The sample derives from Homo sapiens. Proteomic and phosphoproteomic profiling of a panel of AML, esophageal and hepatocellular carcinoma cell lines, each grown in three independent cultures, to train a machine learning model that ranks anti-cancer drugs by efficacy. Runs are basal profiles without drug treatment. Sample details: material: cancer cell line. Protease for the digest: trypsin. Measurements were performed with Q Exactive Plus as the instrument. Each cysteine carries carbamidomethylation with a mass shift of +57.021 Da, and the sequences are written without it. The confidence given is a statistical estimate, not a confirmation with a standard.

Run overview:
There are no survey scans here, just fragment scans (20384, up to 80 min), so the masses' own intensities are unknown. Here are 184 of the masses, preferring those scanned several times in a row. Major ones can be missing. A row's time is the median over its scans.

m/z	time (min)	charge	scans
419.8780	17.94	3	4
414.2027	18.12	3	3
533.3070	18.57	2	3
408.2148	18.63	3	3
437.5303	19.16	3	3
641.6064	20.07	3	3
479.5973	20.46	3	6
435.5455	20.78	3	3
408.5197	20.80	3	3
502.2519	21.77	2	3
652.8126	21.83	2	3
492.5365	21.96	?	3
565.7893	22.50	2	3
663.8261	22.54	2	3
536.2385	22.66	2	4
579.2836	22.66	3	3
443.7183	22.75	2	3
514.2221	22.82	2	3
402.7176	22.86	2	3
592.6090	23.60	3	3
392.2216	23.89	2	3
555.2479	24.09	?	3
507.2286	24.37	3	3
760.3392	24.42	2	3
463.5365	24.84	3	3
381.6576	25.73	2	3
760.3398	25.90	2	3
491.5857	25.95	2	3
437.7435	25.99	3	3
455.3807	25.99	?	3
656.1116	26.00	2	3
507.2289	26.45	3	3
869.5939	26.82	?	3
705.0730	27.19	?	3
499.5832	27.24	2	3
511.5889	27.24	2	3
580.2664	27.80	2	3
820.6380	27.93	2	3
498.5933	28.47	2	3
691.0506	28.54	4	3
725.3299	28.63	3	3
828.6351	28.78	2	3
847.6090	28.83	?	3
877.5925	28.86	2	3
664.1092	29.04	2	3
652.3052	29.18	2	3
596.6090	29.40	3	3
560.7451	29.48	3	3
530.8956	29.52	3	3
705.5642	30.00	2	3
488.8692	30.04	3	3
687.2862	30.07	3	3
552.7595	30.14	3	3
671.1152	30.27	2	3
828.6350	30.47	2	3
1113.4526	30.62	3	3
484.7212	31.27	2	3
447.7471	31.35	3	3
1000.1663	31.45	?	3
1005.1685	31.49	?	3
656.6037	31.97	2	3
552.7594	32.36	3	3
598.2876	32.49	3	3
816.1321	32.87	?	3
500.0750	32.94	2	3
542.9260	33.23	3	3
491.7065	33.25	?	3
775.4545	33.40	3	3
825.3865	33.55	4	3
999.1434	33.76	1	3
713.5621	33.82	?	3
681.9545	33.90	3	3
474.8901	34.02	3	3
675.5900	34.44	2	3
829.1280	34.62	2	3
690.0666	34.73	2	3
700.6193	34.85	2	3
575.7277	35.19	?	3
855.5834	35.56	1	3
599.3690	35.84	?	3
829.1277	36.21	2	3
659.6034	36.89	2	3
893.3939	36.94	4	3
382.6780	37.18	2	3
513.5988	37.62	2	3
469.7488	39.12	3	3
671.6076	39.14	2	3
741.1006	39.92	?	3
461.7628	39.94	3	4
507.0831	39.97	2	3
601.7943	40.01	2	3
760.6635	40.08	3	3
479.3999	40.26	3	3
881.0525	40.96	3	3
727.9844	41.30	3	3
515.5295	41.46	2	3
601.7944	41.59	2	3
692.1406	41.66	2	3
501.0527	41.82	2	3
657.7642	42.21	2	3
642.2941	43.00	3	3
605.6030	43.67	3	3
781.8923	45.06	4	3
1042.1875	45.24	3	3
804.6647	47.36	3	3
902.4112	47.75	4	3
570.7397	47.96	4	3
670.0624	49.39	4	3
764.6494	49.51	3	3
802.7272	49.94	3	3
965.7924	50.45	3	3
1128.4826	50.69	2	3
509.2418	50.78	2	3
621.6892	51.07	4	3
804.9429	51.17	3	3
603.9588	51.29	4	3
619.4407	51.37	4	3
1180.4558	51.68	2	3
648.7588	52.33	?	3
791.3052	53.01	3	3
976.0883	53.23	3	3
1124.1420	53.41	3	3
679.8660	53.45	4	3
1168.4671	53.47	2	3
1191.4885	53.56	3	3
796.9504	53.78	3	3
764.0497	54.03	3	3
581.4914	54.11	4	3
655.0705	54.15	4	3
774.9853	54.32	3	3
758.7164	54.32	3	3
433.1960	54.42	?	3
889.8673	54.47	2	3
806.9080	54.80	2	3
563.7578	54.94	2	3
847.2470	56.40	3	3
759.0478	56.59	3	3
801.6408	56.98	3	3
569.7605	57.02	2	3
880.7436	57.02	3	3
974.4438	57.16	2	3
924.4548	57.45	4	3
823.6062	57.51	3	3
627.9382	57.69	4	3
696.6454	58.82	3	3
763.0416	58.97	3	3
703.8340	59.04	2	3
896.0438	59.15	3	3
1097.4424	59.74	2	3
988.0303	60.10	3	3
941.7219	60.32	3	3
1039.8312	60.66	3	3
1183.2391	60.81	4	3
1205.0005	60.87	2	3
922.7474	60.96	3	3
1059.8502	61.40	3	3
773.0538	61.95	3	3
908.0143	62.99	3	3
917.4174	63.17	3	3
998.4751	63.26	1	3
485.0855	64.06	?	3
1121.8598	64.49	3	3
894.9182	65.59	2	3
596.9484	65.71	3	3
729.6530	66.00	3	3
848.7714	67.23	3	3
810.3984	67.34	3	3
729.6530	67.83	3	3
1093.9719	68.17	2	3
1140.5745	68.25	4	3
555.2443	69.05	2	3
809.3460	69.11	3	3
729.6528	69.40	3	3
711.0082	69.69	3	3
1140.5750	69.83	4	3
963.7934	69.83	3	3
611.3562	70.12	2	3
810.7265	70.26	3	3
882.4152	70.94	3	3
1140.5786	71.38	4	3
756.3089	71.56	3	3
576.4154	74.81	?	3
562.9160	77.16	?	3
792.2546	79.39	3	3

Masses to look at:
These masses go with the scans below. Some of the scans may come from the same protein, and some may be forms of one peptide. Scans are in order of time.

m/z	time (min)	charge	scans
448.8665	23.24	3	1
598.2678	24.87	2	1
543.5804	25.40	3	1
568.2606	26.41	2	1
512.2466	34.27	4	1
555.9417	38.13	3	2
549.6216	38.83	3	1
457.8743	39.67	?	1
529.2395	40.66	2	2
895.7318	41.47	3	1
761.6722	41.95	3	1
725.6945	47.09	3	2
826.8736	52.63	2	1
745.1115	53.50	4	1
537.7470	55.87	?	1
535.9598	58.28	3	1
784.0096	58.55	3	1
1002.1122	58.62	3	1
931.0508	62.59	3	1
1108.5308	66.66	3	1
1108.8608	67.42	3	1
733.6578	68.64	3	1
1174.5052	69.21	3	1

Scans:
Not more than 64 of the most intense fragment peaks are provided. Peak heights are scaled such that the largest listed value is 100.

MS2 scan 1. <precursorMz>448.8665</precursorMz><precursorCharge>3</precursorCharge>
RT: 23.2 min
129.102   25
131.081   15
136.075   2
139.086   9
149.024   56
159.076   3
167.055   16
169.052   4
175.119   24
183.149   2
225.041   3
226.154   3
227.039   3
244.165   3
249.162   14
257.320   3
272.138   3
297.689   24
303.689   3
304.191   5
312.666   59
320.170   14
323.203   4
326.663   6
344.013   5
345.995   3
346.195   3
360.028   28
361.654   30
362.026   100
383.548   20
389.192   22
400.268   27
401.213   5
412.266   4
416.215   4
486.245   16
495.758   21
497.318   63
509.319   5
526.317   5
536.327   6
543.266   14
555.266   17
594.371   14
Peak labels: 175.119 y1; 400.268 y3; 497.318 y4; 249.162 y4^2; 594.371 y5; 297.689 y5^2; 320.170 b2; 389.192 b3-H3PO4; 486.245 b4-H3PO4; 136.075 Y immonium
Sequence: RYS[Phospho]PS[Phospho]PPPKR [very high, 99%]
Source protein: Serine/arginine repetitive matrix protein 1 (SRRM1, Q8IYB3)

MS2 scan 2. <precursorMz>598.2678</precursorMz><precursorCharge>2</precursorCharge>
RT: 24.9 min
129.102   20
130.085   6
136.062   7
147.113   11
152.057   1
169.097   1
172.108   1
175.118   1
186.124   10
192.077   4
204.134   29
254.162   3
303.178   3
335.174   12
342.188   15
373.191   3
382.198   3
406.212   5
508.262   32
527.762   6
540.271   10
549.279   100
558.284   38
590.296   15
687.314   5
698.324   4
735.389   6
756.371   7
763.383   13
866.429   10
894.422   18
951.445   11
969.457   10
Peak labels: 147.113 y1; 204.134 y2; 335.174 y3; 406.212 y4; 590.296 y6; 342.188 b4; 129.102 y1-H2O; 130.085 y1-NH3; 186.124 y2-H2O; 756.371 y8-H3PO4; 508.262 b6-H3PO4; 763.383 b9-H3PO4; 382.198 b9-H3PO4^2; 894.422 b10-H3PO4; 951.445 b11-H3PO4; 549.279 precursor-H3PO4^2; 254.162 internal-RP
Sequence: AGGRPS[Phospho]PSAMGK [very high, 99%]
Source protein: La-related protein 4B (LARP4B, Q92615)

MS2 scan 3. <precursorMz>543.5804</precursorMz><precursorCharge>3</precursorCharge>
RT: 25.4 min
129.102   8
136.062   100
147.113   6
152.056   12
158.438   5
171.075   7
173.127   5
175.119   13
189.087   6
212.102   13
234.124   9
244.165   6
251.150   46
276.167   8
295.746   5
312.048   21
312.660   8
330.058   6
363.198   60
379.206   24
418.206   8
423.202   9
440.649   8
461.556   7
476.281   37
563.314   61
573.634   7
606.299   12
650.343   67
Peak labels: 175.119 y1; 276.167 y2; 363.198 y3; 476.281 y4; 563.314 y5; 650.343 y6; 251.150 b2; 379.206 b3; 312.660 b6^2; 606.299 b6-H2O; 171.075 internal-ST-H2O; 189.087 internal-ST
Sequence: LHQSASS[Phospho]STSSLSTR [very low, 25%] or LHQSAS[Phospho]SSTSSLSTR [very low, 25%] or LHQSASSS[Phospho]TSSLSTR [very low, 20%] or LHQS[Phospho]ASSSTSSLSTR [very low, 20%]
Positional isomers that this scan does not fully resolve.
Source protein: Rho guanine nucleotide exchange factor 11 (ARHGEF11, O15085)

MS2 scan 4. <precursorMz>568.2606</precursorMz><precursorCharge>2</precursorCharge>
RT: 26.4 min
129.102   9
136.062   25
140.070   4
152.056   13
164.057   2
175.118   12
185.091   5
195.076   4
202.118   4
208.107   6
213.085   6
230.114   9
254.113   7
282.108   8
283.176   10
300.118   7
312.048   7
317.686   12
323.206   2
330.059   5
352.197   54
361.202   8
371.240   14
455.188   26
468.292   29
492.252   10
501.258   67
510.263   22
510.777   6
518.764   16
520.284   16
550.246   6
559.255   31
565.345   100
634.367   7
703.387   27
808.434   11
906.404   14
Peak labels: 175.118 y1; 371.240 y3; 468.292 y4; 565.345 y5; 283.176 y5^2; 906.404 y8; 230.114 b2; 634.367 y6-H3PO4; 317.686 y6-H3PO4^2; 361.202 y7-H3PO4^2; 808.434 y8-H3PO4; 213.085 b2-NH3; 300.118 b3-NH3; 202.118 a2; 559.255 precursor-H2O^2
Sequence: QTSSS[Phospho]PPPVR [very high, 98%]
Source protein: Serine/arginine repetitive matrix protein 1 (SRRM1, Q8IYB3)

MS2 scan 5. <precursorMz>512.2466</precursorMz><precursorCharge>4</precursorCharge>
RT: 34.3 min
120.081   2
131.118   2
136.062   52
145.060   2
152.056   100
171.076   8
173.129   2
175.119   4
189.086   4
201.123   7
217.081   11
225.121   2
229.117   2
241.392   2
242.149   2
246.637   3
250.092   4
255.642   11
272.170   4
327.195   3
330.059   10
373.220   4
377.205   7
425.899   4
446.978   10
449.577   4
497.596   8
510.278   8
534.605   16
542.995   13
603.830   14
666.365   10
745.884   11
Peak labels: 175.119 y1; 272.170 y2; 373.220 y3; 510.278 y4; 255.642 y4^2; 666.365 y6; 603.830 y11^2; 217.081 b2; 246.637 y4-H2O^2; 745.884 y15-H3PO4^2; 189.086 a2
Sequence: TDLQGSAS[Phospho]PSKVEGVHTPR [low, 60%] or TDLQGS[Phospho]ASPSKVEGVHTPR [very low, 25%]
Positional isomers that this scan does not fully resolve.
Source protein: Phosphofurin acidic cluster sorting protein 1 (PACS1, Q6VY07)

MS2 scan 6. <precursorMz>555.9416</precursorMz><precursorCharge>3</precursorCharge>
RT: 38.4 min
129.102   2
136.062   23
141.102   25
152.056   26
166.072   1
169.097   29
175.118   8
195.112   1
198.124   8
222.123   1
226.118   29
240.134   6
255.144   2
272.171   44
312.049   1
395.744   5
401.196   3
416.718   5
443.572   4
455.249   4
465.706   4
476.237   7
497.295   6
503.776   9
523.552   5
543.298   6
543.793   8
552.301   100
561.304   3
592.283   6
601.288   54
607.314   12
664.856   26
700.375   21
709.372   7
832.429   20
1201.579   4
Peak labels: 175.118 y1; 272.171 y2; 1201.579 y10; 601.288 y10^2; 169.097 b2; 240.134 b3; 255.144 y2-NH3; 497.295 y4-H3PO4; 709.372 y6-H3PO4; 455.249 y8-H3PO4^2; 503.776 y9-H3PO4^2; 552.301 y10-H3PO4^2; 592.283 y10-H2O^2; 664.856 y12-H3PO4^2; 700.375 y13-H3PO4^2; 222.123 b3-H2O; 141.102 a2; 195.112 internal-PP; 198.124 internal-PQ-CO; 226.118 internal-PQ
Sequence: APAPQPPSLPDRS[Phospho]PR [very high, 98%]
Source protein: Isoform 2 of Synaptopodin (SYNPO, Q8N3V7-2) (or a close relative)

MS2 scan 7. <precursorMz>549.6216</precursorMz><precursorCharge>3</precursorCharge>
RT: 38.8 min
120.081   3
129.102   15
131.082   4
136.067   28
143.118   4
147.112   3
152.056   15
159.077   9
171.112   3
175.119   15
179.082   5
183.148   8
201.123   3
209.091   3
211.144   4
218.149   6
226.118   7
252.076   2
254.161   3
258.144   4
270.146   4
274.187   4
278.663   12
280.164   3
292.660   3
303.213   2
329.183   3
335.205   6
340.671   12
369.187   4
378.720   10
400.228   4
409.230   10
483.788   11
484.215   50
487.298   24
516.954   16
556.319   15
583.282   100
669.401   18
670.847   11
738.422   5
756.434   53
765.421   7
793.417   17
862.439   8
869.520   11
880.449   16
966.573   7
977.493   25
Peak labels: 175.119 y1; 258.144 b2; 756.434 b6; 378.720 b6^2; 869.520 b7; 738.422 b6-H2O
Sequence: KELQKELQEQMSR [very low, 25%]
Source protein: eIF5-mimic protein 2 (BZW1, Q7L1Q6), if the peptide is right

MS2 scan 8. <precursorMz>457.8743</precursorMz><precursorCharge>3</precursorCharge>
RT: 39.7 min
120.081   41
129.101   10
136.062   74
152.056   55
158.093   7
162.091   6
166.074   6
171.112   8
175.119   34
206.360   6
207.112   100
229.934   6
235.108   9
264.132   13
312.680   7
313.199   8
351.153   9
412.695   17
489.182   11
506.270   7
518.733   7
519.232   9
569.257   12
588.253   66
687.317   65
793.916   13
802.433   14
Peak labels: 175.119 y1; 489.182 y3; 588.253 y4; 687.317 y5; 412.695 y6^2; 518.733 y8^2; 569.257 y9^2; 235.108 b2; 158.093 y1-NH3; 207.112 a2; 120.081 F immonium; 519.232 y8^2 M+1
Sequence: SFTPDHVVY[Phospho]AR [very high, 99%]
Source protein: Caveolae-associated protein 1 (CAVIN1, Q6NZI2)

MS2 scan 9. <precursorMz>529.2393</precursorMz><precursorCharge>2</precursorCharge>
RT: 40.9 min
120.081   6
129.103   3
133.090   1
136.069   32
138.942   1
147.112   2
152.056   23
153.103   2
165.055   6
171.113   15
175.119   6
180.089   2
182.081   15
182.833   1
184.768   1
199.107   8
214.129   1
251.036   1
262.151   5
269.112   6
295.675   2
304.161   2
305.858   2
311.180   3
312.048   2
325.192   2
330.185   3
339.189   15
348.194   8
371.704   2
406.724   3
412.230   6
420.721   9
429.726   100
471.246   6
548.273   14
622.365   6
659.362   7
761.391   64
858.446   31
Peak labels: 182.081 y1; 269.112 y2; 199.107 b2; 412.230 b4; 622.365 b6; 548.273 y5-H3PO4; 761.391 y7-H3PO4; 858.446 y8-H3PO4; 429.726 y8-H3PO4^2; 171.113 a2; 214.129 internal-GR; 311.180 internal-PGR
Sequence: TPGRPLS[Phospho]SY [high, 90%] or TPGRPLSS[Phospho]Y [very low, 5%]
Positional isomers that this scan does not fully resolve.
Source protein: Dual specificity mitogen-activated protein kinase kinase 1 (MAP2K1, Q02750)

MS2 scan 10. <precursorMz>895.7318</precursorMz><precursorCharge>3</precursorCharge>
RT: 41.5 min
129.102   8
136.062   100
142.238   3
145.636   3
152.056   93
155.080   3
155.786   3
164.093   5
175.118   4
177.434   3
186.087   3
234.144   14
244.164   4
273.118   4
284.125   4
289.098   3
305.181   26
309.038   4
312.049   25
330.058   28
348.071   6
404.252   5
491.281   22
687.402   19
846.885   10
Peak labels: 234.144 y2; 305.181 y3; 404.252 y4; 491.281 y5; 687.402 y7; 129.102 y1-H2O; 155.080 b2-H2O; 284.125 b3-H2O; 273.118 internal-QSG
Sequence: ATEETGQAQSGQANCQGLS[Phospho]PVSVASK [low, 55%]
Source protein: Zinc finger transcription factor Trps1 (TRPS1, Q9UHF7), if the peptide is right

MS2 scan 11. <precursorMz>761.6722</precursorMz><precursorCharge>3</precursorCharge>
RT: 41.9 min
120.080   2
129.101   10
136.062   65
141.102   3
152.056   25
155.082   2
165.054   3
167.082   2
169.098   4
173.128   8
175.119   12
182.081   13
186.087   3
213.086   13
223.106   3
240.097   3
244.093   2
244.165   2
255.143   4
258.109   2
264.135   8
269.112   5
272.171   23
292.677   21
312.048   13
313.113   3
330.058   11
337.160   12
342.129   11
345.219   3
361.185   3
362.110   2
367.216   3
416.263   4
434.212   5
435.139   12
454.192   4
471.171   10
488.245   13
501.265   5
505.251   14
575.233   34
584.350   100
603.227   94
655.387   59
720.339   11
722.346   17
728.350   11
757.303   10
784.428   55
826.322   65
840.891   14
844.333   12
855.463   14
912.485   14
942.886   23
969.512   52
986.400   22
Peak labels: 175.119 y1; 345.219 y3; 416.263 y4; 584.350 y6; 292.677 y6^2; 655.387 y7; 784.428 y8; 855.463 y9; 912.485 y10; 969.512 y11; 720.339 y15^2; 840.891 y18^2; 435.139 b3; 603.227 b5; 757.303 b7; 844.333 b8; 337.160 b3-H3PO4; 434.212 b4-H3PO4; 505.251 b5-H3PO4; 342.129 b6-NH3^2; 826.322 b8-H2O; 575.233 a5; 141.102 internal-PA-CO; 155.082 internal-PG; 169.098 internal-PA; 186.087 internal-GGA; 213.086 internal-PD; 240.097 internal-GAE-H2O; 244.093 internal-EGG; 258.109 internal-GAE; 454.192 internal-PGSPD; 471.171 internal-PDEE
Sequence: [Gln->pyro-Glu]-QRS[Phospho]PAPGSPDEEGGAEAPAAGIR [very high, 99%]
Source protein: Synemin (SYNM, O15061)

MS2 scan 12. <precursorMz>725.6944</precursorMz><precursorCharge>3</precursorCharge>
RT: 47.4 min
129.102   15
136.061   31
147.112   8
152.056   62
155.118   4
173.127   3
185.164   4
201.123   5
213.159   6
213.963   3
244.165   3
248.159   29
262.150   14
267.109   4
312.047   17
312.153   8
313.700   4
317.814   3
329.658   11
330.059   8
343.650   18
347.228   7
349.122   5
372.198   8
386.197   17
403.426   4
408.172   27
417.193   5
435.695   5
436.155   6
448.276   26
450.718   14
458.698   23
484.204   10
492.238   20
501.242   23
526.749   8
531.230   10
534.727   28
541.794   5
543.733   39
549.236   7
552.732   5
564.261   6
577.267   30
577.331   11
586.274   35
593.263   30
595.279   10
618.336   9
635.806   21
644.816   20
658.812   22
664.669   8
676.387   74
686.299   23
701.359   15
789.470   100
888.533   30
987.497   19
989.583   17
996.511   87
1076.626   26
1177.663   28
Peak labels: 147.112 y1; 248.159 y2; 347.228 y3; 448.276 y4; 676.387 y6; 789.470 y7; 888.533 y8; 989.583 y9; 1076.626 y10; 1177.663 y11; 201.123 b2; 129.102 y1-H2O; 386.197 b8-H3PO4^2; 450.718 b9-H3PO4^2; 501.242 b10-H3PO4^2; 595.279 b12-H3PO4^2; 644.816 b13-H3PO4^2; 701.359 b14-H3PO4^2; 173.127 a2
Sequence: LSGGHS[Phospho]LHETSTVLVETVTK [high, 90%] or LS[Phospho]GGHSLHETSTVLVETVTK [very low, 5%]
Positional isomers that this scan does not fully resolve.
Source protein: Filamin-C (FLNC, Q14315)

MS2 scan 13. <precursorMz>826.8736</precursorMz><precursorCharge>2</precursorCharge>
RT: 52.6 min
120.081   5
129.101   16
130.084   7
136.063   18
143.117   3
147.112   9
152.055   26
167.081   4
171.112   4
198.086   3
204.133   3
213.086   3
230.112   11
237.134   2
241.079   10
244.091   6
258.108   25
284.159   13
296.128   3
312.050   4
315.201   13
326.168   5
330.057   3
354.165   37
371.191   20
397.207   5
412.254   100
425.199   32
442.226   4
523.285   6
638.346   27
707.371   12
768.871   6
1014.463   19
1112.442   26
Peak labels: 147.112 y1; 315.201 y3; 412.254 y4; 638.346 y6; 258.108 b2; 371.191 b3; 442.226 b4; 1112.442 b9; 129.101 y1-H2O; 130.084 y1-NH3; 707.371 y7-H3PO4; 241.079 b2-NH3; 354.165 b3-NH3; 425.199 b4-NH3; 523.285 b5-H2O; 1014.463 b9-H3PO4; 230.112 a2; 143.117 internal-AV-CO; 171.112 internal-AV; 120.081 F immonium
Sequence: QELAVFCS[Phospho]PEPPAK [very high, 99%]
Source protein: Talin-1 (TLN1, Q9Y490)

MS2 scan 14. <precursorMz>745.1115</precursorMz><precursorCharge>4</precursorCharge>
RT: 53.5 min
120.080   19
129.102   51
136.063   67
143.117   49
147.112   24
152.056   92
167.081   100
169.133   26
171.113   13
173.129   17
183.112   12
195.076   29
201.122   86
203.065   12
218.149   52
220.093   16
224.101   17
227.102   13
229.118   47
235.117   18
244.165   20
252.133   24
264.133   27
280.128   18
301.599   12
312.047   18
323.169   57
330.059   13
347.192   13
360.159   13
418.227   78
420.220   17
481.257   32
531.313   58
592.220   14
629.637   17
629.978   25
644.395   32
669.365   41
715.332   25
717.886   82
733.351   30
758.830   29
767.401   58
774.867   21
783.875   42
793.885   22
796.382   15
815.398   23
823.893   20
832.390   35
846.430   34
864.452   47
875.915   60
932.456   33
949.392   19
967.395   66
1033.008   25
Peak labels: 147.112 y1; 218.149 y2; 347.192 y3; 418.227 y4; 531.313 y5; 644.395 y6; 715.332 y13^2; 783.875 y14^2; 832.390 y15^2; 875.915 y16^2; 932.456 y17^2; 796.382 y22^3; 171.113 b2; 774.867 b15^2; 129.102 y1-H2O; 201.122 y2-NH3; 823.893 y15-NH3^2; 143.117 a2
Sequence: GLPVGS[Phospho]PPESIISPHHTSEDSELIAEAK [moderate, 75%] or GLPVGSPPES[Phospho]IISPHHTSEDSELIAEAK [very low, 15%]
Positional isomers that this scan does not fully resolve.
Source protein: Utrophin (UTRN, P46939)

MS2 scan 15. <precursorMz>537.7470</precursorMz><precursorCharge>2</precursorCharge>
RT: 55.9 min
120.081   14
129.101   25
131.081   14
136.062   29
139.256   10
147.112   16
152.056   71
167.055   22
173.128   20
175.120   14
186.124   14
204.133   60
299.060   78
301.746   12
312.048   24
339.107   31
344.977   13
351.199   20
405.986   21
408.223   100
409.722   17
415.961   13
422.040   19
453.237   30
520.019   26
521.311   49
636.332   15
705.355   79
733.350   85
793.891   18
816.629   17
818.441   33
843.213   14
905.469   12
Peak labels: 147.112 y1; 204.133 y2; 351.199 y3; 408.223 y4; 521.311 y5; 636.332 y6; 129.101 y1-H2O; 186.124 y2-H2O; 705.355 y7-H3PO4; 818.441 y8-H3PO4; 409.722 y8-H3PO4^2; 905.469 y9-H3PO4; 453.237 y9-H3PO4^2; 131.081 a2; 120.081 F immonium
Sequence: ASLS[Phospho]DIGFGK [very high, 98%]
Source protein: Cyclin-dependent kinase 18 (CDK18, Q07002)

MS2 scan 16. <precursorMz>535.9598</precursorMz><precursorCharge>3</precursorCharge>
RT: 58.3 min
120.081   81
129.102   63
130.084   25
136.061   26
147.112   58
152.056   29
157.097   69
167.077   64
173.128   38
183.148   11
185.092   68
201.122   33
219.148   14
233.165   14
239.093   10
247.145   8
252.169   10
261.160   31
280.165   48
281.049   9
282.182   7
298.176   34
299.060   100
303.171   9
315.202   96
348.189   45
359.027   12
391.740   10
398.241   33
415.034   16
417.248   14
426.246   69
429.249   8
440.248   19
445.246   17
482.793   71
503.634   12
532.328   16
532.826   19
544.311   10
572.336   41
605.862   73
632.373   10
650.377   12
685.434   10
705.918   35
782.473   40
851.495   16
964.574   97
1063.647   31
Peak labels: 147.112 y1; 315.202 y3; 572.336 y5; 782.473 y7; 391.740 y7^2; 185.092 b2; 298.176 b3; 445.246 b4; 544.311 b5; 129.102 y1-H2O; 130.084 y1-NH3; 201.122 y2-NH3; 851.495 y8-H3PO4; 426.246 y8-H3PO4^2; 964.574 y9-H3PO4; 482.793 y9-H3PO4^2; 1063.647 y10-H3PO4; 532.328 y10-H3PO4^2; 605.862 y11-H3PO4^2; 705.918 y13-H3PO4^2; 280.165 b3-H2O; 532.826 b10-H3PO4^2; 157.097 a2; 417.248 a4; 219.148 internal-FV-CO; 233.165 internal-LF-CO; 247.145 internal-FV; 261.160 internal-LF; 348.189 internal-SLF; 120.081 F immonium
Sequence: PSLFVLS[Phospho]PIKEPAK [very high, 99%]
Source protein: Isoform 2 of Synaptopodin (SYNPO, Q8N3V7-2) (or a close relative)

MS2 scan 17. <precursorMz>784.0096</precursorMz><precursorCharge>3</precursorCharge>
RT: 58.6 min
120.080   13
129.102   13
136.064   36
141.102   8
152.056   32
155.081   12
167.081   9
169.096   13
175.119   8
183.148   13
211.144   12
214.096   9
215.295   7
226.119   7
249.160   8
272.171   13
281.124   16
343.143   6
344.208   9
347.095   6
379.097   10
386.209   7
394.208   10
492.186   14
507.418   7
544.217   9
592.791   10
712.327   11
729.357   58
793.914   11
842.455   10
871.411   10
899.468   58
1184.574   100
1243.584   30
Peak labels: 175.119 y1; 272.171 y2; 386.209 y3; 729.357 y6; 842.455 y7; 899.468 y8; 1184.574 y11; 592.791 y11^2; 379.097 b3; 492.186 b4; 712.327 y6-NH3; 167.081 b2-H3PO4; 281.124 b3-H3PO4; 394.208 b4-H3PO4; 155.081 internal-PG; 183.148 internal-LP-CO; 211.144 internal-LP; 343.143 internal-NMP; 544.217 internal-PSMNN
Sequence: S[Phospho]PNLPSMNNMPGMGINTQNPR [very high, 99%]
Source protein: B-cell CLL/lymphoma 9 protein (BCL9, O00512)

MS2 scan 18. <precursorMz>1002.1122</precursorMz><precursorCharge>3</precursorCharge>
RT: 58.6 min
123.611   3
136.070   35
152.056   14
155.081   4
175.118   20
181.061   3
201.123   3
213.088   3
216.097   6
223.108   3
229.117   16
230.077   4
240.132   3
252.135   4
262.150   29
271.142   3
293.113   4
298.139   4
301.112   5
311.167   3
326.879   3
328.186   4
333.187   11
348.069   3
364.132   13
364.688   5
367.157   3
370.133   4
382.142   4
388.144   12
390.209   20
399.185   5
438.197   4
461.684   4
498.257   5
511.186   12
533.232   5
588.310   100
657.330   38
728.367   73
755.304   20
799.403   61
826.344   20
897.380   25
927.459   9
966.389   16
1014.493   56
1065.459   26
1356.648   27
Peak labels: 175.118 y1; 262.150 y2; 333.187 y3; 390.209 y4; 588.310 y6; 755.304 y7; 826.344 y8; 897.380 y9; 382.142 b3; 511.186 b4; 966.389 b9; 1065.459 b10; 657.330 y7-H3PO4; 728.367 y8-H3PO4; 364.688 y8-H3PO4^2; 799.403 y9-H3PO4; 927.459 y10-H3PO4; 1014.493 y11-H3PO4; 1356.648 y15-H3PO4; 364.132 b3-H2O; 155.081 internal-GP; 201.123 internal-LS; 216.097 internal-SQ; 229.117 internal-EV; 230.077 internal-GGD; 293.113 internal-YE; 301.112 internal-AGGD; 328.186 internal-EVV; 399.185 internal-PTAE; 498.257 internal-PTAEV
Sequence: MSYEGPTAEVVEVSAGGDLSQAAS[Phospho]PTGASR [very high, 99%]
Source protein: Synemin (SYNM, O15061)

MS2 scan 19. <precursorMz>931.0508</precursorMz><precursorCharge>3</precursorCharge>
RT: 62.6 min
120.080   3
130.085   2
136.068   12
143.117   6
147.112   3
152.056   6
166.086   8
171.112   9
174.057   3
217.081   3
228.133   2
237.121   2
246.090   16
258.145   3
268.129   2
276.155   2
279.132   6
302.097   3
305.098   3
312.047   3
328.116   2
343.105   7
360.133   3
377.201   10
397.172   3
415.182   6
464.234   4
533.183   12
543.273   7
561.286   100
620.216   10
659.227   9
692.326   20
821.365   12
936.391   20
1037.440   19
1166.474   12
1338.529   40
Peak labels: 147.112 y1; 276.155 y2; 377.201 y3; 464.234 y4; 561.286 y5; 692.326 y6; 821.365 y7; 936.391 y8; 1037.440 y9; 1166.474 y10; 1338.529 y12; 174.057 b1; 305.098 b2; 533.183 b4; 620.216 b5; 130.085 y1-NH3; 258.145 y2-H2O; 543.273 y5-H2O; 659.227 b6-H2O; 143.117 internal-GL-CO; 171.112 internal-GL; 217.081 internal-TD; 228.133 internal-GLG; 246.090 internal-MN; 302.097 internal-GDE; 360.133 internal-MNN; 415.182 internal-LGDE
Sequence: [Acetyl]-MMNNSGYSDAGLGLGDETDEMPSTEK [very high, 99%]
Source protein: Filamin-C (FLNC, Q14315)

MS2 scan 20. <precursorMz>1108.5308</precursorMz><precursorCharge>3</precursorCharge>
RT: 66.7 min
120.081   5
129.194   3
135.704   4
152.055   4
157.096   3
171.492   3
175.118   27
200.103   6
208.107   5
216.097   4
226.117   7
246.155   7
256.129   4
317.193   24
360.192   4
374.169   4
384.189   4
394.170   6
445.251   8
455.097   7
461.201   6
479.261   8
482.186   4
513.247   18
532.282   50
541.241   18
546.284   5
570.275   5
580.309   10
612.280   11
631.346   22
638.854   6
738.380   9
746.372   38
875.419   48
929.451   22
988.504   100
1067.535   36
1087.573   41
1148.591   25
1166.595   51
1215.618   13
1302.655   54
Peak labels: 175.118 y1; 246.155 y2; 317.193 y3; 445.251 y4; 532.282 y5; 631.346 y6; 746.372 y7; 875.419 y8; 988.504 y9; 1087.573 y10; 1215.618 y11; 1302.655 y12; 384.189 b4; 580.309 b6; 738.380 b8; 1067.535 b11; 1166.595 b12; 1148.591 b12-H2O; 200.103 internal-AQ; 216.097 internal-QS; 226.117 internal-PQ; 256.129 internal-PTG; 479.261 internal-PQGPV; 120.081 F immonium
Sequence: TPQGPVSATVEVSS[Phospho]PTGFAQSQVLEDVSQAAR [moderate, 80%] or TPQGPVSATVEVSSPT[Phospho]GFAQSQVLEDVSQAAR [very low, 10%] or TPQGPVSATVEVS[Phospho]SPTGFAQSQVLEDVSQAAR [very low, 5%]
Positional isomers that this scan does not fully resolve.
Source protein: Synemin (SYNM, O15061)

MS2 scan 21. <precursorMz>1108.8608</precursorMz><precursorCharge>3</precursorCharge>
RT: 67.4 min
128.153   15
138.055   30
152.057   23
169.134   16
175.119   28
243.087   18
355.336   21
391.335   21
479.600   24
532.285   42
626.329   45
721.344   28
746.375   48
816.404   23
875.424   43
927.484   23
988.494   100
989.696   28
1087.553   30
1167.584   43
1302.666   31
Peak labels: 175.119 y1; 532.285 y5; 746.375 y7; 875.424 y8; 988.494 y9; 1302.666 y12; 816.404 y15-NH3^2; 721.344 b8-NH3
Sequence: TPQGPVSATVEVSS[Phospho]PTGFAQSQVLEDVSQAAR selected as M+1 [very low, 20%] or T[Phospho]PQ[Deamidated]GPVSATVEVSSPTGFAQSQVLEDVSQAAR [very low, 10%] or T[Phospho]PQGPVSATVEVSSPTGFAQSQVLEDVSQAAR selected as M+1 [very low, 10%] or TPQGPVSATVEVS[Phospho]SPTGFAQSQVLEDVSQAAR selected as M+1 [very low, 5%]
Source protein: Synemin (SYNM, O15061), if the peptide is right

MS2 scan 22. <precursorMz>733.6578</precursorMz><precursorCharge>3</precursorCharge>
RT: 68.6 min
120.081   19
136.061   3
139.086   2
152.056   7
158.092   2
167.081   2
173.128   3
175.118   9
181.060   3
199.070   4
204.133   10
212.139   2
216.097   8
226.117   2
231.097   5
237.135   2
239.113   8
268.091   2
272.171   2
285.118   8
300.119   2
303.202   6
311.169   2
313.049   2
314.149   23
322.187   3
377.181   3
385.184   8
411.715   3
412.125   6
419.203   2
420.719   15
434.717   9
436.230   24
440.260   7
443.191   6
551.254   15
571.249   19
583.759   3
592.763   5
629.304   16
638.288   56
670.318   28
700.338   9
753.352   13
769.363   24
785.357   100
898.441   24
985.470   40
Peak labels: no ion series assigned
Sequence: not identified

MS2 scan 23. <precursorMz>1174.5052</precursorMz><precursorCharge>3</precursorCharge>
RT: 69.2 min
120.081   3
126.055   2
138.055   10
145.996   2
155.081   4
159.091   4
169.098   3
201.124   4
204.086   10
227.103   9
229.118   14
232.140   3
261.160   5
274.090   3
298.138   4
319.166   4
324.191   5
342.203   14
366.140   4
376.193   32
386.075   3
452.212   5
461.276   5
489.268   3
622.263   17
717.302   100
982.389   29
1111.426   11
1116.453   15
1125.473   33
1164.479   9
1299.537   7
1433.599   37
Peak labels: 232.140 y2; 376.193 y4; 622.263 y6; 982.389 y10; 1111.426 y11; 1433.599 y15; 717.302 y15^2; 229.118 b2; 342.203 b3; 489.268 b4; 324.191 b3-H2O; 201.124 a2; 461.276 a4; 155.081 internal-GP; 169.098 internal-PA; 227.103 internal-PE; 261.160 internal-IF; 298.138 internal-PEA; 452.212 internal-PGPAE; 120.081 F immonium; 159.091 W immonium
Sequence: EVIFLGPAPACPEAWGS[Phospho]PEPGPAESSADMDGSGR [high, 90%]
Source protein: Synemin (SYNM, O15061)

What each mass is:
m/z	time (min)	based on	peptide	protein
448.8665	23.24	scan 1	RYS[Phospho]PS[Phospho]PPPKR	SRRM1
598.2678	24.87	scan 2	AGGRPS[Phospho]PSAMGK	LARP4B
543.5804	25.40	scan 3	LHQSASS[Phospho]STSSLSTR (site uncertain)	ARHGEF11
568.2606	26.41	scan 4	QTSSS[Phospho]PPPVR	SRRM1
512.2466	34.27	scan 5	TDLQGSAS[Phospho]PSKVEGVHTPR (site uncertain)	PACS1
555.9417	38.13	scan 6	APAPQPPSLPDRS[Phospho]PR	SYNPO (or a close relative)
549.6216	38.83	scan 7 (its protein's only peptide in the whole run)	KELQKELQEQMSR (only a guess)	BZW1, if the peptide is right (rests on one peptide)
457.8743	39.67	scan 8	SFTPDHVVY[Phospho]AR	CAVIN1
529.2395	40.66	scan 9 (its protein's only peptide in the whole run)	TPGRPLS[Phospho]SY (site uncertain)	MAP2K1 (rests on one peptide)
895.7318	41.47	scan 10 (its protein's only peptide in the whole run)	ATEETGQAQSGQANCQGLS[Phospho]PVSVASK (uncertain)	TRPS1, if the peptide is right (rests on one peptide)
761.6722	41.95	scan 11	[Gln->pyro-Glu]-QRS[Phospho]PAPGSPDEEGGAEAPAAGIR	SYNM
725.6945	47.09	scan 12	LSGGHS[Phospho]LHETSTVLVETVTK (site uncertain)	FLNC
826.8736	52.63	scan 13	QELAVFCS[Phospho]PEPPAK	TLN1
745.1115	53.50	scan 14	GLPVGS[Phospho]PPESIISPHHTSEDSELIAEAK (site uncertain)	UTRN
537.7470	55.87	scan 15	ASLS[Phospho]DIGFGK	CDK18
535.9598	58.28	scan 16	PSLFVLS[Phospho]PIKEPAK	SYNPO (or a close relative)
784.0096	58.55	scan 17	S[Phospho]PNLPSMNNMPGMGINTQNPR	BCL9
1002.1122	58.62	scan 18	MSYEGPTAEVVEVSAGGDLSQAAS[Phospho]PTGASR	SYNM
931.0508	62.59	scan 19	[Acetyl]-MMNNSGYSDAGLGLGDETDEMPSTEK	FLNC
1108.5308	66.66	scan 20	TPQGPVSATVEVSS[Phospho]PTGFAQSQVLEDVSQAAR (site uncertain)	SYNM
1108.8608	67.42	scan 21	TPQGPVSATVEVSS[Phospho]PTGFAQSQVLEDVSQAAR selected as M+1 (only a guess)	SYNM, if the peptide is right
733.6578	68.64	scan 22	no label	-
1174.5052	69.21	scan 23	EVIFLGPAPACPEAWGS[Phospho]PEPGPAESSADMDGSGR	SYNM

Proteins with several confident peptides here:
- Scans 1 and 4: 2 peptides of Serine/arginine repetitive matrix protein 1 (SRRM1, Q8IYB3). These scans cover residues 603-612 and 692-701 of its 904 residues.
- Scans 6 and 16: 2 peptides of Isoform 2 of Synaptopodin (SYNPO, Q8N3V7-2). These scans cover residues 269-283 and 569-582 of its 903 residues. Each could also come from a close relative.
- Scans 11, 18, 20 and 23: 4 peptides of Synemin (SYNM, O15061). These scans cover residues 1042-1064, 1094-1125, 1140-1169 and 1186-1219 of its 1565 residues. Scan 21 may belong here too.
- Scans 12 and 19: 2 peptides of Filamin-C (FLNC, Q14315). These scans cover residues 1-26 and 2597-2616 of its 2725 residues.